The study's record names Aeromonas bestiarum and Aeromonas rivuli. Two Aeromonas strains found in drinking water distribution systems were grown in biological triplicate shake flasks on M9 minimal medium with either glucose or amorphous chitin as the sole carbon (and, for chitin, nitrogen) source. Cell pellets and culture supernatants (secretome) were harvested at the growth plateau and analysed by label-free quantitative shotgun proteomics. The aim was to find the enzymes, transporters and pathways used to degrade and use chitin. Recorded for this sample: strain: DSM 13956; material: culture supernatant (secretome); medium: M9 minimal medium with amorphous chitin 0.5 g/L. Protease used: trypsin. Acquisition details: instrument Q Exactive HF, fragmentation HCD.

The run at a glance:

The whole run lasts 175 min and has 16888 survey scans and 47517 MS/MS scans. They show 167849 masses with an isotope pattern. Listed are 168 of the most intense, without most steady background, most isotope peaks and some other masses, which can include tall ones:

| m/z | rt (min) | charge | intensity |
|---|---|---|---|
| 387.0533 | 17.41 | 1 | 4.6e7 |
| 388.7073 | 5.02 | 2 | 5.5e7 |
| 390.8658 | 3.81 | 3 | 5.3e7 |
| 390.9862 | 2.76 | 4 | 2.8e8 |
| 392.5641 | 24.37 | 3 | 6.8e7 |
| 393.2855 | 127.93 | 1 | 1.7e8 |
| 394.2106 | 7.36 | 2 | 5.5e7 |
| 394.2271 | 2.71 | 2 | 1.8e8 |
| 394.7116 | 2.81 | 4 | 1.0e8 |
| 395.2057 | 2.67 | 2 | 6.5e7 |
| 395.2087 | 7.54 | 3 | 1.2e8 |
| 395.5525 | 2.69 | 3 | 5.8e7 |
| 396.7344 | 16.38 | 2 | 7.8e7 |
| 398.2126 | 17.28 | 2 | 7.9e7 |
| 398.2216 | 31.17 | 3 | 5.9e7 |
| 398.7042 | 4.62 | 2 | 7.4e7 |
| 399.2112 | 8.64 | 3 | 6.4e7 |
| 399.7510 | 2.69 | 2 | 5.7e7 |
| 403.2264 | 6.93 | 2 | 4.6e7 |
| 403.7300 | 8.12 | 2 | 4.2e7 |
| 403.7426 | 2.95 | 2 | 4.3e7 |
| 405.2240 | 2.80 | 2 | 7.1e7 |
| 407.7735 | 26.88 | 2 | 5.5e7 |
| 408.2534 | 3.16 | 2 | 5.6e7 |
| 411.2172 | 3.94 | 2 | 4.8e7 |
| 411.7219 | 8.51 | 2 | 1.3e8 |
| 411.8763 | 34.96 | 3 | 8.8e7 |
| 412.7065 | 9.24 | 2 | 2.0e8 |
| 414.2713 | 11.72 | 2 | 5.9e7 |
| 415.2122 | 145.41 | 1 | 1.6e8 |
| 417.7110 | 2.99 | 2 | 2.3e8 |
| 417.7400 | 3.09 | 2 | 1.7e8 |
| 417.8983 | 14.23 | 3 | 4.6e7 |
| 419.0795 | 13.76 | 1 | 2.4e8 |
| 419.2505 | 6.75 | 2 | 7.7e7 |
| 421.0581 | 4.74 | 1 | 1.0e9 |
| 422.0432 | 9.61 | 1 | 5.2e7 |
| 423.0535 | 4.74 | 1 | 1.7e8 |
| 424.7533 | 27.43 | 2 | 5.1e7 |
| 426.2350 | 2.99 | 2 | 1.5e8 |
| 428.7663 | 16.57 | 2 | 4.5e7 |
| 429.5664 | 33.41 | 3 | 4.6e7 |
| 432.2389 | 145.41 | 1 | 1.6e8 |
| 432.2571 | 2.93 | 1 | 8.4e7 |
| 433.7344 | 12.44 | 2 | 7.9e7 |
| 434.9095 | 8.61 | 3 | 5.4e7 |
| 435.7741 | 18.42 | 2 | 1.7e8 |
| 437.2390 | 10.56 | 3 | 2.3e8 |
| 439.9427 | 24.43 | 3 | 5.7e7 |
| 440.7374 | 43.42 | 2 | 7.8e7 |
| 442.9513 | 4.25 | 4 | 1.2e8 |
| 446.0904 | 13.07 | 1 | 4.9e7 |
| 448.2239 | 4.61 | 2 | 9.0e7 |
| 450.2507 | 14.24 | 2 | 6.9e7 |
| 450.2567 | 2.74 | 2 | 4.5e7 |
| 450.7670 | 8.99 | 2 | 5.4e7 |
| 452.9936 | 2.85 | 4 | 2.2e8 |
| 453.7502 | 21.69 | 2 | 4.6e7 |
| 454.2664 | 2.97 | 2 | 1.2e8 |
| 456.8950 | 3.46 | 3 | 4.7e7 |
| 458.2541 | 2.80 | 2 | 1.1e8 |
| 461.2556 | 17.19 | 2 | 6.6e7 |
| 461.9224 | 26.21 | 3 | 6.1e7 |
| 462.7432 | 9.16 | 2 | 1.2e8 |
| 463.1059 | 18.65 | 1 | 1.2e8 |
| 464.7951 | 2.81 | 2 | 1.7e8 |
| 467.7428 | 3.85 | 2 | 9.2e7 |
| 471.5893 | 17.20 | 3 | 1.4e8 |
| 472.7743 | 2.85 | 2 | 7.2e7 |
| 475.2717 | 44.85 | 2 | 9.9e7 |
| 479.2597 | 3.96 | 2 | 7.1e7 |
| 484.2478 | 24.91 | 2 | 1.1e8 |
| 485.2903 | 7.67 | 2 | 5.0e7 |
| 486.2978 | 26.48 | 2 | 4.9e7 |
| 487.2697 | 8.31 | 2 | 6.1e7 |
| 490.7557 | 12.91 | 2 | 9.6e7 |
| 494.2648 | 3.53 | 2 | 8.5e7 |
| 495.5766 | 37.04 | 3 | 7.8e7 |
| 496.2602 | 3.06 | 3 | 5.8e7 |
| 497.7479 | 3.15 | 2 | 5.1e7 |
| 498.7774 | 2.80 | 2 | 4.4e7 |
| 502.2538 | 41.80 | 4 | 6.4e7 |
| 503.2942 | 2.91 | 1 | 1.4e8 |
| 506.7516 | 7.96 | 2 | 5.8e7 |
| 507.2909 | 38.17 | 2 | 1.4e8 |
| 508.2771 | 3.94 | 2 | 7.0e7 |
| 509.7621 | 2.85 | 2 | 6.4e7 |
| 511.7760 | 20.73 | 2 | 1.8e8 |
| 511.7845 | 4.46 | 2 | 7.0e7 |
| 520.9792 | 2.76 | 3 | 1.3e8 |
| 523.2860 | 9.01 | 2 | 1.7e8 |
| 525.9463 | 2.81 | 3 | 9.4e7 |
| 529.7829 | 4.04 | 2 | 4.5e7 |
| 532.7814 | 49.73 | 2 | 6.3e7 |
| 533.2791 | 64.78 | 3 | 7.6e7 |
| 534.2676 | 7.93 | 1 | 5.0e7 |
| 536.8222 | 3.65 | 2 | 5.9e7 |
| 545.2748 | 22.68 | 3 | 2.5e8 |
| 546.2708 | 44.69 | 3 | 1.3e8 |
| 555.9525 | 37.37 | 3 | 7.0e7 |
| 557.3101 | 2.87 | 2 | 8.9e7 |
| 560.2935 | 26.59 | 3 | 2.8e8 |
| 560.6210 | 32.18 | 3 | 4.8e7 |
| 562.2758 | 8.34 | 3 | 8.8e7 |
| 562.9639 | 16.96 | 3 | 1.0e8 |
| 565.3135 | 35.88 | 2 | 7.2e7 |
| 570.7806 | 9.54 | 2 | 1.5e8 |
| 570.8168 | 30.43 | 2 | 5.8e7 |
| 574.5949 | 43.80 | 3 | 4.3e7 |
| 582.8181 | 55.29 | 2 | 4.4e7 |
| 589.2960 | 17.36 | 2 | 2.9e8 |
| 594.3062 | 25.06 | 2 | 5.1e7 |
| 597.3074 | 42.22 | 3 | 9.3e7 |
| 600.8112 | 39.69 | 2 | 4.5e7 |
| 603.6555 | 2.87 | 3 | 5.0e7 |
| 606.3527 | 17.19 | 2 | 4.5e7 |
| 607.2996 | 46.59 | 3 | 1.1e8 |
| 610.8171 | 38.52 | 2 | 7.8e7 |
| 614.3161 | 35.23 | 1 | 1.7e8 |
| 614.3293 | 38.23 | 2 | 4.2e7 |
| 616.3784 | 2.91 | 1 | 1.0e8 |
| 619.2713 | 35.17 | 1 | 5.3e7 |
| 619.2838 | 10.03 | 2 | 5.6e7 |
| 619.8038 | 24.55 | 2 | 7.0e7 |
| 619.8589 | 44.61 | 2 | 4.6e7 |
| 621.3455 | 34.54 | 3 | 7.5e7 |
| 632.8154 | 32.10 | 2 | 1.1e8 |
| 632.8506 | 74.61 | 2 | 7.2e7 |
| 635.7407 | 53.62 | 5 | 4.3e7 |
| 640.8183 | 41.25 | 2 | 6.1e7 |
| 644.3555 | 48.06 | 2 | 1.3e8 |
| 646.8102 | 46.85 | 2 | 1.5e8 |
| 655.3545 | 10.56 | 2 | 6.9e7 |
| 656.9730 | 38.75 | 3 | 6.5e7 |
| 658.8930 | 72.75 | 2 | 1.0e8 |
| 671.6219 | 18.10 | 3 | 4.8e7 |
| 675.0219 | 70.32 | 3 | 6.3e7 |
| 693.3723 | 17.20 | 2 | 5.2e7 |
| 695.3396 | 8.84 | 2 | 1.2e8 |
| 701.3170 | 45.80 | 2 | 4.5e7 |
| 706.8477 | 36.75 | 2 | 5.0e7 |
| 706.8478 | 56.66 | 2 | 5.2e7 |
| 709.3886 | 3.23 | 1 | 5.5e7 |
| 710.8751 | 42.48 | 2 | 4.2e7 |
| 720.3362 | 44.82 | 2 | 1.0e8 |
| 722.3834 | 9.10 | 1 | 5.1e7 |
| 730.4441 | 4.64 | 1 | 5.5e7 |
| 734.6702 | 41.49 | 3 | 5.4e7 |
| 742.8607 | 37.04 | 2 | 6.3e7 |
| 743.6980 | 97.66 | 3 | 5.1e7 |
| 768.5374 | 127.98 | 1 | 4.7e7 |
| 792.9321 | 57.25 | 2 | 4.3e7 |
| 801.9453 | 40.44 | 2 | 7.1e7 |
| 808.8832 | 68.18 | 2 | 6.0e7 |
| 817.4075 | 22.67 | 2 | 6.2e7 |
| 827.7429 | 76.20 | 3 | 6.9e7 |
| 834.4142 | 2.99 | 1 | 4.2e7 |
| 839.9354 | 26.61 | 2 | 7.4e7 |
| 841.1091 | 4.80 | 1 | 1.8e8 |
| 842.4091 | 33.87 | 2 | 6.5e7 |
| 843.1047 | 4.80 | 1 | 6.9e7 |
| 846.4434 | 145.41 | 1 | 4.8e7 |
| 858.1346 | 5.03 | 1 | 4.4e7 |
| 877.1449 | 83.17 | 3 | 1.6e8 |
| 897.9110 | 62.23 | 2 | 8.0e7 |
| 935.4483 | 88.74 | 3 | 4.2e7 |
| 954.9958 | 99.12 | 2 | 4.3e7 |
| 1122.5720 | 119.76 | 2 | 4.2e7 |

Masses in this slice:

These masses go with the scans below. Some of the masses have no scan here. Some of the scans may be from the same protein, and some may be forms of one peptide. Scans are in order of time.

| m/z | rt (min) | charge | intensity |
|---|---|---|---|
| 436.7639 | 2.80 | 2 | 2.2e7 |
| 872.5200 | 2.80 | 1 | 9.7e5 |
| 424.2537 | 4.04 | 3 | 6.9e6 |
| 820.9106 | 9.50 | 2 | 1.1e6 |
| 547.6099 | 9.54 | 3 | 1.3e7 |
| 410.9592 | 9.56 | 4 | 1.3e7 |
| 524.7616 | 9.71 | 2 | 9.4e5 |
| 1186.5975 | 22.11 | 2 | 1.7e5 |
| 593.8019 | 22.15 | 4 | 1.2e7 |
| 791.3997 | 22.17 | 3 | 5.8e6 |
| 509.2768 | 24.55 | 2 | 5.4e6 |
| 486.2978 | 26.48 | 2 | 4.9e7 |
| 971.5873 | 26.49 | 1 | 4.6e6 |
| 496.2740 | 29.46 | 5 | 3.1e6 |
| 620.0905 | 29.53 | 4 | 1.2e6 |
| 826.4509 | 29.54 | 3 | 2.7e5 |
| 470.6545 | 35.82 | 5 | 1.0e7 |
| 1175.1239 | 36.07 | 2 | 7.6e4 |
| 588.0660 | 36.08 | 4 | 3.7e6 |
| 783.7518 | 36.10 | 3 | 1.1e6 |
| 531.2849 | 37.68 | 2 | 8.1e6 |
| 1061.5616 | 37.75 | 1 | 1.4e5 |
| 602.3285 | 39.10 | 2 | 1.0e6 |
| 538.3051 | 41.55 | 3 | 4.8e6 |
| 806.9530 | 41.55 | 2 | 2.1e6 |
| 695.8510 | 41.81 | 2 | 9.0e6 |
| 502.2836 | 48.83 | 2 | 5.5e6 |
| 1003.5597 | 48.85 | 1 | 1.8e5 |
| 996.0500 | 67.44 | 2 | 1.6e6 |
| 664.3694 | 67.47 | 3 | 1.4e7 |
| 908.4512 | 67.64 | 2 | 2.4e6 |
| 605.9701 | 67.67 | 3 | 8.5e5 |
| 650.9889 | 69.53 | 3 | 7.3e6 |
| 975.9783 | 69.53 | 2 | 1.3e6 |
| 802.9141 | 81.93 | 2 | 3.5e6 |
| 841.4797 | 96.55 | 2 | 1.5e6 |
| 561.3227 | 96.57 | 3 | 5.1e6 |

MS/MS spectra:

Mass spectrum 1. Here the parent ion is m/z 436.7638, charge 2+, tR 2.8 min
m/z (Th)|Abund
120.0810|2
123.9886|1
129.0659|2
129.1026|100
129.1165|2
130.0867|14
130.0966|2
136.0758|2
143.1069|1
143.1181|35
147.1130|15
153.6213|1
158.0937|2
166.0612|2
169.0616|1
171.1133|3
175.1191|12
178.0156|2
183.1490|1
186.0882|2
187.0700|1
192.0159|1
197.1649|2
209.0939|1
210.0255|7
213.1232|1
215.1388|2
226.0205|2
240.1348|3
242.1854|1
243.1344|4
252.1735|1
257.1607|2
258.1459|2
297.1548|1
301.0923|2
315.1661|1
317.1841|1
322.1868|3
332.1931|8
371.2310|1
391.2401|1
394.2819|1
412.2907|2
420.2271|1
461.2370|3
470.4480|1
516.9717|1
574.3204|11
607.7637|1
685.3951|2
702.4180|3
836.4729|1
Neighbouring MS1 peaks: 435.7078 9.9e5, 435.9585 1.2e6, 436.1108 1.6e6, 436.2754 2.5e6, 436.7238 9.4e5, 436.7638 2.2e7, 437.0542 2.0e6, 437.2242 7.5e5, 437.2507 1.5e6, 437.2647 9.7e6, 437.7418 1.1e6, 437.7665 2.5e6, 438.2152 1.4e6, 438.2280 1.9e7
Peak assignments:
129.1026 → y1-H2O+
130.0867 → y1-NH3+
143.1181 → a2+
147.1130 → y1+
171.1133 → b2+
257.1607 → y2-H2O+
258.1459 → y2-NH3+
315.1661 → y3-NH3+
332.1931 → y3+
371.2310 → internal KLE
394.2819 → b4-H2O+
412.2907 → b4+
461.2370 → y4+
574.3204 → y5+
685.3951 → y6-NH3+
702.4180 → y6+
Matches: {"GLKLEGQK": 0.99}
Protein: Fructose-bisphosphate aldolase (fbaA, A0AAP4N2Q8, Aeromonas bestiarum)

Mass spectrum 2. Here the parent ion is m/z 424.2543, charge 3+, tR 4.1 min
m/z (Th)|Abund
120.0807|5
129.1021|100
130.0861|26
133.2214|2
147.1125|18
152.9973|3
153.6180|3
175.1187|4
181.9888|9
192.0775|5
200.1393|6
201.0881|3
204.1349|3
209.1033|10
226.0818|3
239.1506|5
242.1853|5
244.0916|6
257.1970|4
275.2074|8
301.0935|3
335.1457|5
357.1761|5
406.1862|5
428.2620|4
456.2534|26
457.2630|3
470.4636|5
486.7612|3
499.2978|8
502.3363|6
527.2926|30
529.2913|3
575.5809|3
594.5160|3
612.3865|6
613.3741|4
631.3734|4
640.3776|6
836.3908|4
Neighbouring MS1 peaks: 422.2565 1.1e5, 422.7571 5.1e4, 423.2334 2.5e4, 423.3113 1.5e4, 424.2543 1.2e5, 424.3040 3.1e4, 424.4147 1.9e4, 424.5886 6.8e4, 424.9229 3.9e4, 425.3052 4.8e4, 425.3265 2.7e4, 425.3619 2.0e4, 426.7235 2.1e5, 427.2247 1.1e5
Peak assignments:
120.0807 → b2-NH3++
129.1021 → y1-H2O+
130.0861 → y1-NH3+
147.1125 → y1+
239.1506 → b2-NH3+
257.1970 → y2-H2O+
275.2074 → y2+
357.1761 → internal IEN
428.2620 → a4+
456.2534 → b4+
499.2978 → a5+
502.3363 → y4+
527.2926 → b5+
631.3734 → y5+
640.3776 → b6+
Matches: {"VRAEAIENLKK": 0.98}
Protein: ATP-dependent 6-phosphofructokinase (pfkA, A0AAP4N039, Aeromonas bestiarum)

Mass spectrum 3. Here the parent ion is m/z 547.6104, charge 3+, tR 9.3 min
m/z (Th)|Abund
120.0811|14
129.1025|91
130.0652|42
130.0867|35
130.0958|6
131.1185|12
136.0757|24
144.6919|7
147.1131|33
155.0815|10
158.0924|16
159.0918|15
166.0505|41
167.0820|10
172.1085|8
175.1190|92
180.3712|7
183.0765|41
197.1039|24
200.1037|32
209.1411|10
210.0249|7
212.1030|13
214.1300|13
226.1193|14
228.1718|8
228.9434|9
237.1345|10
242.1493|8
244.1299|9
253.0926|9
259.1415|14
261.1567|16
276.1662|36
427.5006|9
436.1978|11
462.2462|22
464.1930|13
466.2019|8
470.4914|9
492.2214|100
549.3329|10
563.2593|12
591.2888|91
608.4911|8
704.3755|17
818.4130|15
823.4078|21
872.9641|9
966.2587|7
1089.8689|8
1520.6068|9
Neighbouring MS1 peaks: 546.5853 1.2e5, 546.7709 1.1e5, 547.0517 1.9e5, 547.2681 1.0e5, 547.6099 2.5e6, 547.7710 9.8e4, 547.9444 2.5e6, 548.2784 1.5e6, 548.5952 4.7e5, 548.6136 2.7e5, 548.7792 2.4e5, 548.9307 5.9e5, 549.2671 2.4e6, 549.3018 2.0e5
Peak assignments:
129.1025 → y1-H2O+
130.0867 → y1-NH3+
136.0757 → Imm-Y
147.1131 → y1+
197.1039 → b2-NH3+
214.1300 → b2+
244.1299 → y2-NH3+
261.1567 → y2+
464.1930 → internal PNDH
466.2019 → internal NDHV
492.2214 → b4+
563.2593 → internal PNDHV
591.2888 → b5+
704.3755 → b6+
818.4130 → b7+
823.4078 → y7+
Matches: {"GRYDVINPNDHVNK": 0.99}
Protein: Aspartate ammonia-lyase (aspA, A0AAE9PLQ3, Aeromonas caviae)

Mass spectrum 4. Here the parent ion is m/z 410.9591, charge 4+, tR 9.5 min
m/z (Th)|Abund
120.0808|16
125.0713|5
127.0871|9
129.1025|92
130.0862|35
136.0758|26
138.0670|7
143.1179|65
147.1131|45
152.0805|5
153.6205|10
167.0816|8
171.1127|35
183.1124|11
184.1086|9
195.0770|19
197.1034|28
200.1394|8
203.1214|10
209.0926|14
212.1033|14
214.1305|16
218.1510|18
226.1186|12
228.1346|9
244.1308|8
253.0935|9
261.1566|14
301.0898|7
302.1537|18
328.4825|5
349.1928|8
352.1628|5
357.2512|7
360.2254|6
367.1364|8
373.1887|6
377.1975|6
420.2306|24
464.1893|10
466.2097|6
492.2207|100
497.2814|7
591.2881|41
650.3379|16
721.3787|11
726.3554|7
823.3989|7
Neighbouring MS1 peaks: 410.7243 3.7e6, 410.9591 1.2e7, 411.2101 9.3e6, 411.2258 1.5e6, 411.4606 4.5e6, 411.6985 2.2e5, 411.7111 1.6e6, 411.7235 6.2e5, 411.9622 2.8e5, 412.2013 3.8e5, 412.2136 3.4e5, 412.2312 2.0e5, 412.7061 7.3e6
Same neutral mass as scan 3, in a different charge state and at about the same time. Shared peaks include scan 3's b2+, b4+, b5+, y1+ and y2+.
Peak assignments:
129.1025 → y1-H2O+
130.0862 → y1-NH3+
136.0758 → Imm-Y
147.1131 → y1+
184.1086 → internal NP-CO
197.1034 → b2-NH3+
200.1394 → internal IN-CO
212.1033 → internal NP
214.1305 → b2+
228.1346 → internal IN
244.1308 → y2-NH3+
253.0935 → internal DH
261.1566 → y2+
352.1628 → internal DHV
360.2254 → y3+
367.1364 → internal NDH
377.1975 → b3+
464.1893 → internal PNDH
492.2207 → b4+
497.2814 → y4+
591.2881 → b5+
726.3554 → y6+
Matches: {"GRYDVINPNDHVNK": 0.99}
Protein: Aspartate ammonia-lyase (aspA, A0AAE9PLQ3, Aeromonas caviae)

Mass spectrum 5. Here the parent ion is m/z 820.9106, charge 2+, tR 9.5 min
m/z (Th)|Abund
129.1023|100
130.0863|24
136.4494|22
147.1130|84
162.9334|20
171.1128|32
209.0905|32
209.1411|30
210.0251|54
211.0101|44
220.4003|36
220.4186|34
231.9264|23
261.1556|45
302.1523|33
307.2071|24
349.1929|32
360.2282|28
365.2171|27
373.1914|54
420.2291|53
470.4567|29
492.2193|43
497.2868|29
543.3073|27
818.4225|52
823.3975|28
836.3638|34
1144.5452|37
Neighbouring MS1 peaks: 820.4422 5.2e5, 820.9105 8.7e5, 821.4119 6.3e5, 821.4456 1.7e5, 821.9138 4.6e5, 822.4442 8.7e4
The same neutral mass as scan 4, at another charge and at about the same time. Shared peaks include scan 4's b4+, y1+, y2+, y3+ and y4+.
Peak assignments:
129.1023 → y1-H2O+
130.0863 → y1-NH3+
147.1130 → y1+
261.1556 → y2+
349.1929 → a3+
360.2282 → y3+
492.2193 → b4+
497.2868 → y4+
818.4225 → b7+
823.3975 → y7+
1144.5452 → b10+
Matches: {"GRYDVINPNDHVNK": 0.90}
Protein: Aspartate ammonia-lyase (aspA, A0AAE9PLQ3, Aeromonas caviae)

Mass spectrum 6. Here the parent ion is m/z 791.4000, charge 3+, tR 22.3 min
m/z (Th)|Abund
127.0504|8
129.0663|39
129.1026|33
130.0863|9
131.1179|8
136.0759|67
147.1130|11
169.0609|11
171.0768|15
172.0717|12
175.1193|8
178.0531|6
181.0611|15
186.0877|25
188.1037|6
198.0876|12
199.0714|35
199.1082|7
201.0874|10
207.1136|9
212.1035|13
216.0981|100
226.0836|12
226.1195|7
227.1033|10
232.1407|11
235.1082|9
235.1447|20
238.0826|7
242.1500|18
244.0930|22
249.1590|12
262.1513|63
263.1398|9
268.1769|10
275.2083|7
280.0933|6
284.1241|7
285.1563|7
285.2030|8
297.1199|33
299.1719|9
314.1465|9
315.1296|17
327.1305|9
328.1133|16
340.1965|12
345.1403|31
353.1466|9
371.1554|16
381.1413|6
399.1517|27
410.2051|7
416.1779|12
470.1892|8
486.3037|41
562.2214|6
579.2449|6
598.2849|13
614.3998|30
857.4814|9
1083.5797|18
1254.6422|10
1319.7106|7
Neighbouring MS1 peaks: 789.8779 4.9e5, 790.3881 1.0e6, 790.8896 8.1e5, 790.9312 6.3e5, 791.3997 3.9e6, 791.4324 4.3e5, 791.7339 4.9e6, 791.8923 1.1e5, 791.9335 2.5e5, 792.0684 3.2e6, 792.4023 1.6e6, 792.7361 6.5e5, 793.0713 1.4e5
Peak assignments:
129.0663 → internal GA
129.1026 → y1-H2O+
130.0863 → y1-NH3+
136.0759 → Imm-Y
147.1130 → y1+
172.0717 → internal GN
186.0877 → internal QG
188.1037 → a2+
198.0876 → b2-H2O+
199.0714 → b2-NH3+
199.1082 → internal PE-CO
201.0874 → internal EA
207.1136 → internal AY-CO
212.1035 → internal NP
216.0981 → b2+
226.0836 → internal NE-H2O
227.1033 → internal PE
235.1082 → internal AY
235.1447 → y4-NH3++
242.1500 → internal LQ
244.0930 → internal NE
275.2083 → y2+
284.1241 → internal PEG
285.1563 → internal LGN
297.1199 → internal NEA-H2O
299.1719 → internal LQG
314.1465 → internal QGQ
315.1296 → internal NEA
327.1305 → b3-H2O+
328.1133 → b3-NH3+
340.1965 → internal KPN
345.1403 → b3+
399.1517 → b4-NH3+
416.1779 → b4+
470.1892 → internal PEGAD
486.3037 → y4+
579.2449 → b5+
598.2849 → internal PEGADK
614.3998 → y5+
857.4814 → y8+
1083.5797 → y10+
1254.6422 → y12+
Matches: {"TNEAYLQGQLGNPEGADKPNKK": 0.99}
Protein: Fructose-bisphosphate aldolase (fbaA, A0AAP4N2Q8, Aeromonas bestiarum)

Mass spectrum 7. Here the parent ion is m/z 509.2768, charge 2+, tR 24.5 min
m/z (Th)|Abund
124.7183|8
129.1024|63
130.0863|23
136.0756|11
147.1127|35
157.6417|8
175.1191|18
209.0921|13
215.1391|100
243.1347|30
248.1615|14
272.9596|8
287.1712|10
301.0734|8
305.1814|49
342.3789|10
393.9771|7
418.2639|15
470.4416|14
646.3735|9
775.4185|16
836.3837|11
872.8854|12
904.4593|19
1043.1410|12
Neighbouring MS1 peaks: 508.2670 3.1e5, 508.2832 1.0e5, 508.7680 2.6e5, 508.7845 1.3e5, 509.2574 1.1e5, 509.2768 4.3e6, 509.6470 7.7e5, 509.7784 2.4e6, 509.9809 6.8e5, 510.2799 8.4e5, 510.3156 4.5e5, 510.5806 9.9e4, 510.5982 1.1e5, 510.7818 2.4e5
Peak assignments:
129.1024 → y1-H2O+
130.0863 → y1-NH3+
147.1127 → y1+
215.1391 → a2+
243.1347 → b2+
248.1615 → y2+
287.1712 → y3-H2O+
305.1814 → y3+
418.2639 → y4+
646.3735 → y6+
775.4185 → y7+
904.4593 → y8+
Matches: {"IEEDLLGTK": 0.99}
Protein: Aspartate ammonia-lyase (aspA, A0AAE9PLQ3, Aeromonas caviae)

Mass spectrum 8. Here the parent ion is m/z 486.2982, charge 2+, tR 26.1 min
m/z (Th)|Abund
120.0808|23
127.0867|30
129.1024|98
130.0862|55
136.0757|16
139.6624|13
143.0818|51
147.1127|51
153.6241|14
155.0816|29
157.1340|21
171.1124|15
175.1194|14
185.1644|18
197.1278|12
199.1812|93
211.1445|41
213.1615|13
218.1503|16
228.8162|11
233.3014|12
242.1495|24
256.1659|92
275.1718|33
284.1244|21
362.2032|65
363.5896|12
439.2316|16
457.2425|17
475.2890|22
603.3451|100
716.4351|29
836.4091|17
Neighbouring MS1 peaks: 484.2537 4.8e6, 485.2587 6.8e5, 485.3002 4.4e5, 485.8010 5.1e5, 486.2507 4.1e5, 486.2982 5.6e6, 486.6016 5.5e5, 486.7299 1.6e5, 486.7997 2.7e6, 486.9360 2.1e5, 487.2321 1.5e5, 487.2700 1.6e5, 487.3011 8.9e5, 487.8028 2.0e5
Peak assignments:
129.1024 → y1-H2O+
130.0862 → y1-NH3+
143.0818 → b2+
147.1127 → y1+
171.1124 → internal LG
218.1503 → y2+
242.1495 → internal LGA
256.1659 → b3+
275.1718 → y3+
362.2032 → y4+
475.2890 → y5+
603.3451 → y7+
716.4351 → y8+
Matches: {"AAILGAISGAK": 0.99}
Protein: Fructose-bisphosphate aldolase (fbaA, A0AAP4N2Q8, Aeromonas bestiarum)

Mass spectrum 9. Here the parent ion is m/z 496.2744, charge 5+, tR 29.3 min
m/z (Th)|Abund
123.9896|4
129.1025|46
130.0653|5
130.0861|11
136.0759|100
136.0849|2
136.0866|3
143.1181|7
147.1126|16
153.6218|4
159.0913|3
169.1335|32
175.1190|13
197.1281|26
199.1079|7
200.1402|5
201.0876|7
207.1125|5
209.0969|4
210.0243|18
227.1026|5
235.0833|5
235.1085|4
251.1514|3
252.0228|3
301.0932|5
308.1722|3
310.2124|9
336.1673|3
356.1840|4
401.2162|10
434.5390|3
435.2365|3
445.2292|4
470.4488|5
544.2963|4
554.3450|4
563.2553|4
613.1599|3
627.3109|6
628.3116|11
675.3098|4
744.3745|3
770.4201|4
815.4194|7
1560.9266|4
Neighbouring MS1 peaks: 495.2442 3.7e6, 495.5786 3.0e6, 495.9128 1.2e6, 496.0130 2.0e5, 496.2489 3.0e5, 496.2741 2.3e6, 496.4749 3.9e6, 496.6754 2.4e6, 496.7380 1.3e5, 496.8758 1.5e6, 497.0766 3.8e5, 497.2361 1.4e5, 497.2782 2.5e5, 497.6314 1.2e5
Peak assignments:
129.1025 → y1-H2O+
130.0861 → y1-NH3+
136.0759 → Imm-Y
147.1126 → y1+
308.1722 → b6++
310.2124 → internal IPV
356.1840 → b3-H2O+
445.2292 → b4+
544.2963 → b5+
554.3450 → y5+
744.3745 → b7+
770.4201 → y7+
815.4194 → b8+
Matches: {"HVHAVAEAYGIPVILHTDHAAKK": 0.90}
Protein: Fructose-bisphosphate aldolase (fbaA, A0AAP4N2Q8, Aeromonas bestiarum)

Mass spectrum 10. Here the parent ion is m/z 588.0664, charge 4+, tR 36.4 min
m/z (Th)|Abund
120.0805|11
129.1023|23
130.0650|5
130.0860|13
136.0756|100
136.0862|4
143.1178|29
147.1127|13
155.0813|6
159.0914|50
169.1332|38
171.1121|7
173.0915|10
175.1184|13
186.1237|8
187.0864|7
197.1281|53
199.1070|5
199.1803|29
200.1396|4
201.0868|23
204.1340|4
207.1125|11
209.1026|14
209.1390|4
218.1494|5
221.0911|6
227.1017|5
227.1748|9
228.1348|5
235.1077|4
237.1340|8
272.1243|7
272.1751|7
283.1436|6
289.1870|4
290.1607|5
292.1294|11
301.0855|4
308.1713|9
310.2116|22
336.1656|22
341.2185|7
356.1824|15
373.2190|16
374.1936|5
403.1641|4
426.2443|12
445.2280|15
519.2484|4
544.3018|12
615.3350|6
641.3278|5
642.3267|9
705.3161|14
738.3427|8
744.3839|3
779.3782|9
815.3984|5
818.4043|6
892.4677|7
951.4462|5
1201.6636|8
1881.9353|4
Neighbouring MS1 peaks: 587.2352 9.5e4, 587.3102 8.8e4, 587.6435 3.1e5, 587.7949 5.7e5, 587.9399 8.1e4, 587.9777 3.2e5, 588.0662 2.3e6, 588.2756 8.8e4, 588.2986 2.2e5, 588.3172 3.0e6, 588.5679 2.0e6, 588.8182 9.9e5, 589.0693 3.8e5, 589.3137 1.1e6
Against scan 9, this peptide measures about 128.10 Da lighter. The peaks in common include scan 9's b4+, b5+, b6++, b7+ and y1+. Shifted by that mass: that scan's y5+ to 426.2443 (y4+ here), y7+ to 642.3267 (y6+ here).
Peak assignments:
129.1023 → y1-H2O+
130.0860 → y1-NH3+
136.0756 → Imm-Y
147.1127 → y1+
200.1396 → y2-H2O+
209.1390 → a2+
218.1494 → y2+
237.1340 → b2+
272.1243 → internal AEA
289.1870 → y3+
292.1294 → internal AYG
308.1713 → b6++
310.2116 → internal IPV
356.1824 → b3-H2O+
374.1936 → b3+
426.2443 → y4+
445.2280 → b4+
544.3018 → b5+
615.3350 → b6+
642.3267 → y6+
744.3839 → b7+
779.3782 → y7+
892.4677 → y8+
1201.6636 → y11+
Matches: {"HVHAVAEAYGIPVILHTDHAAK": 0.99}
Protein: Fructose-bisphosphate aldolase (fbaA, A0AAP4N2Q8, Aeromonas bestiarum)

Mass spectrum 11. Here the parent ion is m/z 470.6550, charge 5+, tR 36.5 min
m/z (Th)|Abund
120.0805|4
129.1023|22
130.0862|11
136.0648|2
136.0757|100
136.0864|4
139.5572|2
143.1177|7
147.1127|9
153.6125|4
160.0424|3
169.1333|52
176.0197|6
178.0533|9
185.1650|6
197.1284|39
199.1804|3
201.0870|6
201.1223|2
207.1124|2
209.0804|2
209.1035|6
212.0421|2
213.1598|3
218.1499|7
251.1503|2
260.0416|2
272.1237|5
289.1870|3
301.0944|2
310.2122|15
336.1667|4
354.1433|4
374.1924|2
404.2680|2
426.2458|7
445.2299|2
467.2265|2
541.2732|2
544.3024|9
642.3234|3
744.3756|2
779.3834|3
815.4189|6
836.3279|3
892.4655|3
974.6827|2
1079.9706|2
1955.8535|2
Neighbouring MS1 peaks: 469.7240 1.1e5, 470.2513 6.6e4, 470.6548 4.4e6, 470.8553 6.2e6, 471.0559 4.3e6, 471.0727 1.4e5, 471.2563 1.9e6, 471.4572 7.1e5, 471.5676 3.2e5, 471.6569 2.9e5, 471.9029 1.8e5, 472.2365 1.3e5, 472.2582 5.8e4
Same neutral mass as scan 10, in a different charge state and at about the same time. Shared peaks include scan 10's b7+, y1+, y2+, y3+, y4+, y6+, y7+ and y8+.
Peak assignments:
129.1023 → y1-H2O+
130.0862 → y1-NH3+
136.0757 → Imm-Y
147.1127 → y1+
169.1333 → internal PV-CO
185.1650 → internal VI-CO
197.1284 → internal PV
201.0870 → internal AE
201.1223 → y2-NH3+
209.1035 → internal HA
213.1598 → internal VI
218.1499 → y2+
251.1503 → internal LH
272.1237 → internal AEA
289.1870 → y3+
310.2122 → internal IPV
354.1433 → internal HTD
374.1924 → b3+
426.2458 → y4+
445.2299 → b4+
467.2265 → internal LHTD
541.2732 → y5+
544.3024 → b5+
642.3234 → y6+
744.3756 → b7+
779.3834 → y7+
815.4189 → b8+
892.4655 → y8+
Matches: {"HVHAVAEAYGIPVILHTDHAAK": 0.99}
Protein: Fructose-bisphosphate aldolase (fbaA, A0AAP4N2Q8, Aeromonas bestiarum)

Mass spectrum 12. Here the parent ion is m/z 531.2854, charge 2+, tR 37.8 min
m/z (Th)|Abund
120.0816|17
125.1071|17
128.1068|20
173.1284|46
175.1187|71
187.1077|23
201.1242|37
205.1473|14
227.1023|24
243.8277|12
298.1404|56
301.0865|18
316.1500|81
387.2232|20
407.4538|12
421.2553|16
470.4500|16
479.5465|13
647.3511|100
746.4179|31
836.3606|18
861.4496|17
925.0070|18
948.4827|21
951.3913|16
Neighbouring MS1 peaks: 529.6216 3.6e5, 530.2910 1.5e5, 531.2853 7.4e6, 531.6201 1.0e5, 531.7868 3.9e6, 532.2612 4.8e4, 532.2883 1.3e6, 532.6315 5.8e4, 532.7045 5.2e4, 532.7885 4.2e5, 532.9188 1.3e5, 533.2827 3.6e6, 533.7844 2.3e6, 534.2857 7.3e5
Peak assignments:
120.0816 → Imm-F
173.1284 → a2+
175.1187 → y1+
201.1242 → b2+
227.1023 → internal PE
298.1404 → b3-H2O+
316.1500 → b3+
421.2553 → y3+
647.3511 → y5+
746.4179 → y6+
861.4496 → y7+
948.4827 → y8+
Matches: {"ISDVPEFVR": 0.99}
Protein: Aspartate ammonia-lyase (aspA, A0AAE9PLQ3, Aeromonas caviae)

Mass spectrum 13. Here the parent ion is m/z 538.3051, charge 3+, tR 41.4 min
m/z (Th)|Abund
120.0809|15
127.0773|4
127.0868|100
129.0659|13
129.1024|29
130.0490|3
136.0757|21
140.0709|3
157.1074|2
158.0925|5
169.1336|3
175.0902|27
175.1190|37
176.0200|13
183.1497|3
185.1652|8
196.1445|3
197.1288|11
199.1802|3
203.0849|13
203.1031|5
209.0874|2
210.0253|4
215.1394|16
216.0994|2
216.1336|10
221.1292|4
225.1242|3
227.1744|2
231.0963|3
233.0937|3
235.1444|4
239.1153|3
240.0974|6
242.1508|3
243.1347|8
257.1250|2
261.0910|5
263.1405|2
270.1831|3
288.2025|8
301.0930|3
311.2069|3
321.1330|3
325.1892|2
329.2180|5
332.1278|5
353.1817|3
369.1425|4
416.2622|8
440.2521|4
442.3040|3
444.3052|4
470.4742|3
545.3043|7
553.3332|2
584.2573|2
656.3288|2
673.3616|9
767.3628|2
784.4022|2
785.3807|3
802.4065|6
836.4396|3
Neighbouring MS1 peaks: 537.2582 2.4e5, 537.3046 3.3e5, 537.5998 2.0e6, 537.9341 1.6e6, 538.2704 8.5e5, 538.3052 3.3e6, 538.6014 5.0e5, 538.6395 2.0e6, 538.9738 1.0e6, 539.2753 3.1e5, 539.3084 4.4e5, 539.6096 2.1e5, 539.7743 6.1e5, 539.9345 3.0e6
Peak assignments:
157.1074 → y1-H2O+
158.0925 → y1-NH3+
175.1190 → y1+
216.1336 → b2+
288.2025 → y2+
311.2069 → b3-H2O+
329.2180 → b3+
416.2622 → y3+
442.3040 → b4+
545.3043 → y4+
553.3332 → b5-NH3+
673.3616 → y5+
784.4022 → y6-H2O+
785.3807 → y6-NH3+
802.4065 → y6+
Matches: {"SKIIQQLEQEQLR": 0.99}
Protein: Large ribosomal subunit protein bL19 (rplS, A0AAP4JDX6, Aeromonas bestiarum)

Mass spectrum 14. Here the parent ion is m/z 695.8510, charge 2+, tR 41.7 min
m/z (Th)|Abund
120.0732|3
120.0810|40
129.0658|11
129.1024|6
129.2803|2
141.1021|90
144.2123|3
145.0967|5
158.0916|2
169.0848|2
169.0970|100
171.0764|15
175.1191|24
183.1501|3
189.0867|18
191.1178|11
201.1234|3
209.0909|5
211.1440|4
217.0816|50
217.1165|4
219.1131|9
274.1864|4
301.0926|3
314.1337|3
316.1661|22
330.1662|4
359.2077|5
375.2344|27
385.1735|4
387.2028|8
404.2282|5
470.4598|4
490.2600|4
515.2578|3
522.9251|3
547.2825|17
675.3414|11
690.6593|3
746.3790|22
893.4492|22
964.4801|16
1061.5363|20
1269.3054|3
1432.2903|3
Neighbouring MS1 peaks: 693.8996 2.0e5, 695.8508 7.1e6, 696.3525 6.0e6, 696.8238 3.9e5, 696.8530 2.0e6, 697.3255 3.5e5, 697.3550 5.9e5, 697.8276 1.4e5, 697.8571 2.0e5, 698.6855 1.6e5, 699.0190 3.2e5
Peak assignments:
120.0810 → Imm-F
141.1021 → internal PA-CO
158.0916 → y1-NH3+
169.0970 → internal PA
175.1191 → y1+
183.1501 → internal IP-CO
189.0867 → a2+
191.1178 → internal AF-CO
201.1234 → internal TV
211.1440 → internal IP
217.0816 → b2+
219.1131 → internal AF
274.1864 → y2+
316.1661 → internal PAF
330.1662 → b3+
375.2344 → y3+
387.2028 → internal PAFA
490.2600 → y4+
515.2578 → internal PAFAQ
547.2825 → y5+
675.3414 → y6+
746.3790 → y7+
893.4492 → y8+
964.4801 → y9+
1061.5363 → y10+
Matches: {"TDIPAFAQGDTVR": 0.99}
Protein: Large ribosomal subunit protein bL19 (rplS, A0AAP4JDX6, Aeromonas bestiarum)

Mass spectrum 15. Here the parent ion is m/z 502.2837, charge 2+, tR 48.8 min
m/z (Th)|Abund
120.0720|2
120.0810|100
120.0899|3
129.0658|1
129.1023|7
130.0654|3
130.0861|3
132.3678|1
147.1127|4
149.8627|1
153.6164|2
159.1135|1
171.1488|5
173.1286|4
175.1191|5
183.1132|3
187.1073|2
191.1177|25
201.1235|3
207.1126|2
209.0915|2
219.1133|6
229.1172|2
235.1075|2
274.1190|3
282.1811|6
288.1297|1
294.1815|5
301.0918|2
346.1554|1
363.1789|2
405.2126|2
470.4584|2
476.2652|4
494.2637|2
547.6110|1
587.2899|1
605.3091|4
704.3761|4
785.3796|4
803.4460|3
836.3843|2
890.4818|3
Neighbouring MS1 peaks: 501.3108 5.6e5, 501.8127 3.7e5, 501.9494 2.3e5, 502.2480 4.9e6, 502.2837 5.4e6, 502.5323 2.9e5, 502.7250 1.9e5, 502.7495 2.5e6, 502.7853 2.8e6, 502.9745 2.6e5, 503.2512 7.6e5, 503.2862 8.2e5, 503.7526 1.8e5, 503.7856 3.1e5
Peak assignments:
173.1286 → a2+
175.1191 → y1+
183.1132 → b2-H2O+
201.1235 → b2+
282.1811 → b3-H2O+
346.1554 → y3-NH3+
363.1789 → y3+
476.2652 → y4+
605.3091 → y5+
704.3761 → y6+
803.4460 → y7+
890.4818 → y8+
Matches: {"ISVVEIMGR": 0.99}
Protein: ATP-dependent 6-phosphofructokinase (pfkA, A0AAP4N039, Aeromonas bestiarum)

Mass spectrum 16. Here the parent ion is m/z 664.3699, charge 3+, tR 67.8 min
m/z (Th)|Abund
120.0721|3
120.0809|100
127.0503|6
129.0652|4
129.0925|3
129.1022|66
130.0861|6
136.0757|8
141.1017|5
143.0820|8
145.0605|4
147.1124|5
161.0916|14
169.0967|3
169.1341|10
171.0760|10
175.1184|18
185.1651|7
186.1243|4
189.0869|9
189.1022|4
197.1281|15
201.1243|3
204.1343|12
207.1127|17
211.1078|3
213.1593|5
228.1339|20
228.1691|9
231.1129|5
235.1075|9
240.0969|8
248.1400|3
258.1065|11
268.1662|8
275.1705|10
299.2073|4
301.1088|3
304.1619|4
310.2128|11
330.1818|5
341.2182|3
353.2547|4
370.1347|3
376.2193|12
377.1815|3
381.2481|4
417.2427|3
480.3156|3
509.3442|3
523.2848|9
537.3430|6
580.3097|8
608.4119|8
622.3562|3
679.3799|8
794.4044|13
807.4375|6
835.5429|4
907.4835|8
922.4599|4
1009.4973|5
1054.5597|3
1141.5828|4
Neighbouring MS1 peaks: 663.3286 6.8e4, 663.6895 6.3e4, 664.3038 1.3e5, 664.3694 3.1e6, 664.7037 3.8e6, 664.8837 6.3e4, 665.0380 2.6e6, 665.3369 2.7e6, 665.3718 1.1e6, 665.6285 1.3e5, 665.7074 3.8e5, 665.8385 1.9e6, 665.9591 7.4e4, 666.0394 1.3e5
Peak assignments:
120.0809 → Imm-F
129.1022 → y1-H2O+
130.0861 → y1-NH3+
141.1017 → b3-H2O++
147.1124 → y1+
186.1243 → y2-H2O+
204.1343 → y2+
228.1339 → internal GAV
228.1691 → b2+
268.1662 → internal APV
275.1705 → y3+
299.2073 → b3+
310.2128 → internal PVI
341.2182 → internal IVQ
376.2193 → y4+
377.1815 → internal FTAG
381.2481 → internal APVI
523.2848 → y5+
608.4119 → b6+
622.3562 → y6+
807.4375 → y9+
835.5429 → b8+
922.4599 → y10+
1009.4973 → y11+
Matches: {"VKAPVIVQFSN[+0.9840]GGAVFTAGK": 0.90}
Protein: Fructose-bisphosphate aldolase (fbaA, A0AAP4N2Q8, Aeromonas bestiarum)

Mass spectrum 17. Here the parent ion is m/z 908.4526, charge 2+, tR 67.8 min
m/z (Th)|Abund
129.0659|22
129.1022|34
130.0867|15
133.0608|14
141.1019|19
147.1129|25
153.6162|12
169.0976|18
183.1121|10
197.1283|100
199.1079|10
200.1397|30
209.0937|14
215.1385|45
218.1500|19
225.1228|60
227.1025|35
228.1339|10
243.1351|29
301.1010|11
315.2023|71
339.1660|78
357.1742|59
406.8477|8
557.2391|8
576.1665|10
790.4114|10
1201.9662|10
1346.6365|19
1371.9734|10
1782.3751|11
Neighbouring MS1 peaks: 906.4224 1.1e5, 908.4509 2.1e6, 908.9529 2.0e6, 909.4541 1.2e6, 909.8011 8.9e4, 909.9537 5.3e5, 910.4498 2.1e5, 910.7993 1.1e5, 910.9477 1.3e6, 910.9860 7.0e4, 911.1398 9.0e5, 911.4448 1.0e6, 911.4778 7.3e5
Peak assignments:
129.0659 → internal AG
129.1022 → y1-H2O+
130.0867 → y1-NH3+
141.1019 → internal PA-CO
147.1129 → y1+
169.0976 → internal PA
199.1079 → internal PE-CO
200.1397 → y2-H2O+
209.0937 → internal PE-H2O
215.1385 → a2+
218.1500 → y2+
225.1228 → b2-H2O+
227.1025 → internal PE
228.1339 → internal IN
243.1351 → b2+
315.2023 → y3+
339.1660 → b3-H2O+
357.1742 → b3+
557.2391 → internal PEMQA
790.4114 → y8+
1346.6365 → y13+
Matches: {"EINLPEMQAGSSIMPAK": 0.90}
Protein: Aspartate ammonia-lyase (aspA, A0AAE9PLQ3, Aeromonas caviae)

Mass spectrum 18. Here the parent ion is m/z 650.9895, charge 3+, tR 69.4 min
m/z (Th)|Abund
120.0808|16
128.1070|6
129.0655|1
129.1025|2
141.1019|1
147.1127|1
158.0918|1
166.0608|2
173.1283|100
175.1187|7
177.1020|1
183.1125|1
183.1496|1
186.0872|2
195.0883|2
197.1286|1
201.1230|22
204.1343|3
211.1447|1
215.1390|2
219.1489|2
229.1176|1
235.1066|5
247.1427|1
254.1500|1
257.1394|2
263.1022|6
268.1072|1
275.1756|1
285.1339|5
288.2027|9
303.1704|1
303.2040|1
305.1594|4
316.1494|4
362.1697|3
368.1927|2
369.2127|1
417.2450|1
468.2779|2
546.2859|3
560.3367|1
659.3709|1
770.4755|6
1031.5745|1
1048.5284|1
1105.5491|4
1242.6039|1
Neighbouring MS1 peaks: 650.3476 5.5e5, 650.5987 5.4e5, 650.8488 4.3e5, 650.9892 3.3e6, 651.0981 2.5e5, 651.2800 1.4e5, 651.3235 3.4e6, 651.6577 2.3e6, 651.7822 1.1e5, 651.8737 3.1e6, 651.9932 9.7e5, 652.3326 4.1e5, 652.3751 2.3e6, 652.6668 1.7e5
Peak assignments:
120.0808 → Imm-F
158.0918 → y1-NH3+
173.1283 → a2+
175.1187 → y1+
183.1125 → b2-H2O+
195.0883 → internal HG
197.1286 → internal TL-H2O
201.1230 → b2+
215.1390 → internal TL
219.1489 → internal FV-CO
229.1176 → internal LD
235.1066 → internal DF-CO
247.1427 → internal FV
257.1394 → internal FH-CO
263.1022 → internal DF
285.1339 → internal FH
288.2027 → y2+
316.1494 → b3+
362.1697 → internal DFV
417.2450 → y3+
546.2859 → y4+
659.3709 → y5+
1048.5284 → y10+
1105.5491 → y11+
1242.6039 → y12+
Matches: {"SLDFVFHGGSGSTLEEIR": 0.99}
Protein: Fructose-bisphosphate aldolase (fbaA, A0AAP4N2Q8, Aeromonas bestiarum)

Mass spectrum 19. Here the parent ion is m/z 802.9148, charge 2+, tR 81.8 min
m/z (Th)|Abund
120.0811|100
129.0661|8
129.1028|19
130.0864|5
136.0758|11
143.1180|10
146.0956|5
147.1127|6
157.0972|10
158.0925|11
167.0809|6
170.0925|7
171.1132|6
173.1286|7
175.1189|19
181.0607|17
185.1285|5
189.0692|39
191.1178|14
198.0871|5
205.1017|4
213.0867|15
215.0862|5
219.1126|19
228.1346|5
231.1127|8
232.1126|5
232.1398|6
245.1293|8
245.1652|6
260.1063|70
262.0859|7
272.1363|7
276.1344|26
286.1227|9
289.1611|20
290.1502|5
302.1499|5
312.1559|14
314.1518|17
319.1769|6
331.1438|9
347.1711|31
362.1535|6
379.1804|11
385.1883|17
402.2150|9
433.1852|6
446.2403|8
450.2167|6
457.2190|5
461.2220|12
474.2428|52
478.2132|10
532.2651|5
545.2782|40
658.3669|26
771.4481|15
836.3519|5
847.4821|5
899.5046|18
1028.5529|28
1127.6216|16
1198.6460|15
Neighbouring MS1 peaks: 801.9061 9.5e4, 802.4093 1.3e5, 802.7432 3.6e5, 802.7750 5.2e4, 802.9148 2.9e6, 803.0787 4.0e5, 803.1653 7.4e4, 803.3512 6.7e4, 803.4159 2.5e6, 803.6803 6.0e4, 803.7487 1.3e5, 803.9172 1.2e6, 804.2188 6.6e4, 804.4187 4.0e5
Peak assignments:
120.0811 → Imm-F
129.0661 → internal GA
143.1180 → internal AV-CO
158.0925 → y1-NH3+
171.1132 → internal AV
175.1189 → y1+
185.1285 → internal LA
189.0692 → b2+
191.1178 → internal AF-CO
219.1126 → internal AF
232.1126 → a3+
232.1398 → y2+
260.1063 → b3+
272.1363 → y3-NH3+
276.1344 → internal GAF
289.1611 → y3+
290.1502 → internal AFA
347.1711 → internal GAFA
450.2167 → a5+
457.2190 → y5-NH3+
474.2428 → y5+
478.2132 → b5+
545.2782 → y6+
658.3669 → y7+
771.4481 → y8+
899.5046 → y9+
1028.5529 → y10+
1127.6216 → y11+
1198.6460 → y12+
Matches: {"MGAFAVEQLLAGQGGR": 0.99}
Protein: ATP-dependent 6-phosphofructokinase (pfkA, A0AAP4N039, Aeromonas bestiarum)

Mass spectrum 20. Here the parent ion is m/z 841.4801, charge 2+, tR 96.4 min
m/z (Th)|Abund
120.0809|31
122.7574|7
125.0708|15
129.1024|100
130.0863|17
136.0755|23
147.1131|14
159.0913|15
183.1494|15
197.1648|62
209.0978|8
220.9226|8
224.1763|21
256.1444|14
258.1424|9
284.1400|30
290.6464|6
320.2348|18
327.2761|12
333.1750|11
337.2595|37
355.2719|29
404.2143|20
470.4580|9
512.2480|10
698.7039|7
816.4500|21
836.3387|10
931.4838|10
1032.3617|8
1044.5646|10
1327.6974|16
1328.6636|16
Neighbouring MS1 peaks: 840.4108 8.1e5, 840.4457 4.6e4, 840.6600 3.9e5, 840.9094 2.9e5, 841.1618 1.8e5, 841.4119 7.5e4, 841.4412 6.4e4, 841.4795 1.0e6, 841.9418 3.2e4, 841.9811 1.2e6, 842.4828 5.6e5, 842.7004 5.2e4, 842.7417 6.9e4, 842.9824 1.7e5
Peak assignments:
129.1024 → y1-H2O+
130.0863 → y1-NH3+
147.1131 → y1+
159.0913 → Imm-W
224.1763 → b2-H2O+
258.1424 → y2-H2O+
327.2761 → a3+
333.1750 → y3+
337.2595 → b3-H2O+
355.2719 → b3+
404.2143 → y4+
816.4500 → y8+
931.4838 → y9+
1044.5646 → y10+
1327.6974 → y12+
Matches: {"KLLPWIDGLLEAGEK": 0.99}
Protein: Fructose-bisphosphate aldolase (fbaA, A0AAP4N2Q8, Aeromonas bestiarum)

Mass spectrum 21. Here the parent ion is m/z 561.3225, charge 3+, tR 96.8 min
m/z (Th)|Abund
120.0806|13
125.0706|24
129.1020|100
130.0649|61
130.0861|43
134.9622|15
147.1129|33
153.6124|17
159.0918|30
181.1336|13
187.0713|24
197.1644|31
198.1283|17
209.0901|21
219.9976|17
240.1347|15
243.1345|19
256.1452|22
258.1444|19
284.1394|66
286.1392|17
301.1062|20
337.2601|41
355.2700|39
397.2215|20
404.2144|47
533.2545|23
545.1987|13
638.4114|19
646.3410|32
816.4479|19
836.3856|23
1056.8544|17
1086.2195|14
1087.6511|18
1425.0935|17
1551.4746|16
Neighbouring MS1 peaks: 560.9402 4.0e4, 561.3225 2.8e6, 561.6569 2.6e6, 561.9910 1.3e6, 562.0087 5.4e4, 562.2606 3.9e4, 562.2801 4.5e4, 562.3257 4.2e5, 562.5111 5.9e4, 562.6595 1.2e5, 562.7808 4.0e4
Same neutral mass as scan 20, in a different charge state and at about the same time. Recurring here: scan 20's b3+, y1+, y4+ and y8+.
Peak assignments:
129.1020 → y1-H2O+
130.0861 → y1-NH3+
147.1129 → y1+
159.0918 → Imm-W
258.1444 → y2-H2O+
286.1392 → internal IDG
337.2601 → b3-H2O+
355.2700 → b3+
397.2215 → internal LPW
404.2144 → y4+
533.2545 → y5+
646.3410 → y6+
816.4479 → y8+
Matches: {"KLLPWIDGLLEAGEK": 0.99}
Protein: Fructose-bisphosphate aldolase (fbaA, A0AAP4N2Q8, Aeromonas bestiarum)

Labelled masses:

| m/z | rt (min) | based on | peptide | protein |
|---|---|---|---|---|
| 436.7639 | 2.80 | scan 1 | GLKLEGQK | fbaA |
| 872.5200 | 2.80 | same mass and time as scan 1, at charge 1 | GLKLEGQK | fbaA |
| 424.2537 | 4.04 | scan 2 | VRAEAIENLKK | pfkA |
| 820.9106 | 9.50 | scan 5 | GRYDVINPNDHVNK | aspA |
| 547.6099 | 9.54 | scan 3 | GRYDVINPNDHVNK | aspA |
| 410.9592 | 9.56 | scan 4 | GRYDVINPNDHVNK | aspA |
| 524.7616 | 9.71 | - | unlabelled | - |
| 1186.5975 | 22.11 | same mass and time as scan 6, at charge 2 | TNEAYLQGQLGNPEGADKPNKK | fbaA |
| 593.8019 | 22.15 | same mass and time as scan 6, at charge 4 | TNEAYLQGQLGNPEGADKPNKK | fbaA |
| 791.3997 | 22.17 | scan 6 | TNEAYLQGQLGNPEGADKPNKK | fbaA |
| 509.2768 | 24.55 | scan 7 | IEEDLLGTK | aspA |
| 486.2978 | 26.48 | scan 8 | AAILGAISGAK | fbaA |
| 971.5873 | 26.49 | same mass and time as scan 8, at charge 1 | AAILGAISGAK | fbaA |
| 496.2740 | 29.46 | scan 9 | HVHAVAEAYGIPVILHTDHAAKK | fbaA |
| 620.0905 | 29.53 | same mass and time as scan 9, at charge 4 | HVHAVAEAYGIPVILHTDHAAKK | fbaA |
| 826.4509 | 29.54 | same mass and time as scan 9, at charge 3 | HVHAVAEAYGIPVILHTDHAAKK | fbaA |
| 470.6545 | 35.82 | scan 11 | HVHAVAEAYGIPVILHTDHAAK | fbaA |
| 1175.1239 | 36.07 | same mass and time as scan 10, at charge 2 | HVHAVAEAYGIPVILHTDHAAK | fbaA |
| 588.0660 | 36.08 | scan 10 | HVHAVAEAYGIPVILHTDHAAK | fbaA |
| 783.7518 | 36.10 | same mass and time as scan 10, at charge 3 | HVHAVAEAYGIPVILHTDHAAK | fbaA |
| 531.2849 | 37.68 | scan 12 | ISDVPEFVR | aspA |
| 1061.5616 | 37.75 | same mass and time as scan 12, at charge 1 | ISDVPEFVR | aspA |
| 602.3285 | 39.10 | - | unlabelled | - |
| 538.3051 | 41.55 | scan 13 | SKIIQQLEQEQLR | rplS |
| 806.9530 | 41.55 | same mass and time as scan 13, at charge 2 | SKIIQQLEQEQLR | rplS |
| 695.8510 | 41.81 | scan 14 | TDIPAFAQGDTVR | rplS |
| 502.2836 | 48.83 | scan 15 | ISVVEIMGR | pfkA |
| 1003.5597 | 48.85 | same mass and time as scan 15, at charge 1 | ISVVEIMGR | pfkA |
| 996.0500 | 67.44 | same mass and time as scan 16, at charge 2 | VKAPVIVQFSN[+0.9840]GGAVFTAGK | fbaA |
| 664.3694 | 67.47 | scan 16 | VKAPVIVQFSN[+0.9840]GGAVFTAGK | fbaA |
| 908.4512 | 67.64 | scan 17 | EINLPEMQAGSSIMPAK | aspA |
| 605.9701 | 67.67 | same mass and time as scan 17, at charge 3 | EINLPEMQAGSSIMPAK | aspA |
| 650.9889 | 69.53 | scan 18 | SLDFVFHGGSGSTLEEIR | fbaA |
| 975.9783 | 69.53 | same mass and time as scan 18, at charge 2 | SLDFVFHGGSGSTLEEIR | fbaA |
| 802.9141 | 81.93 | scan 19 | MGAFAVEQLLAGQGGR | pfkA |
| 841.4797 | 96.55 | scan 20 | KLLPWIDGLLEAGEK | fbaA |
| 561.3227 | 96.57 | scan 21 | KLLPWIDGLLEAGEK | fbaA |

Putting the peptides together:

- Scans 1, 6, 8, 9, 10, 11, 16, 18, 20 and 21: 8 peptides of Fructose-bisphosphate aldolase (fbaA, A0AAP4N2Q8, Aeromonas bestiarum). These scans cover residues 54-129, 259-276 and 306-327 of its 359 residues.
- Scans 2, 15 and 19: 3 peptides of ATP-dependent 6-phosphofructokinase (pfkA, A0AAP4N039, Aeromonas bestiarum). These scans cover residues 85-95, 167-175 and 271-286 of its 323 residues.
- Scans 3, 4, 5, 7, 12 and 17: 4 peptides of Aspartate ammonia-lyase (aspA, A0AAE9PLQ3, Aeromonas caviae). These scans cover residues 9-17, 43-51, 129-142 and 313-329 of its 480 residues.
- Scans 13 and 14: 2 peptides of Large ribosomal subunit protein bL19 (rplS, A0AAP4JDX6, Aeromonas bestiarum). These scans cover residues 2-27 of its 115 residues.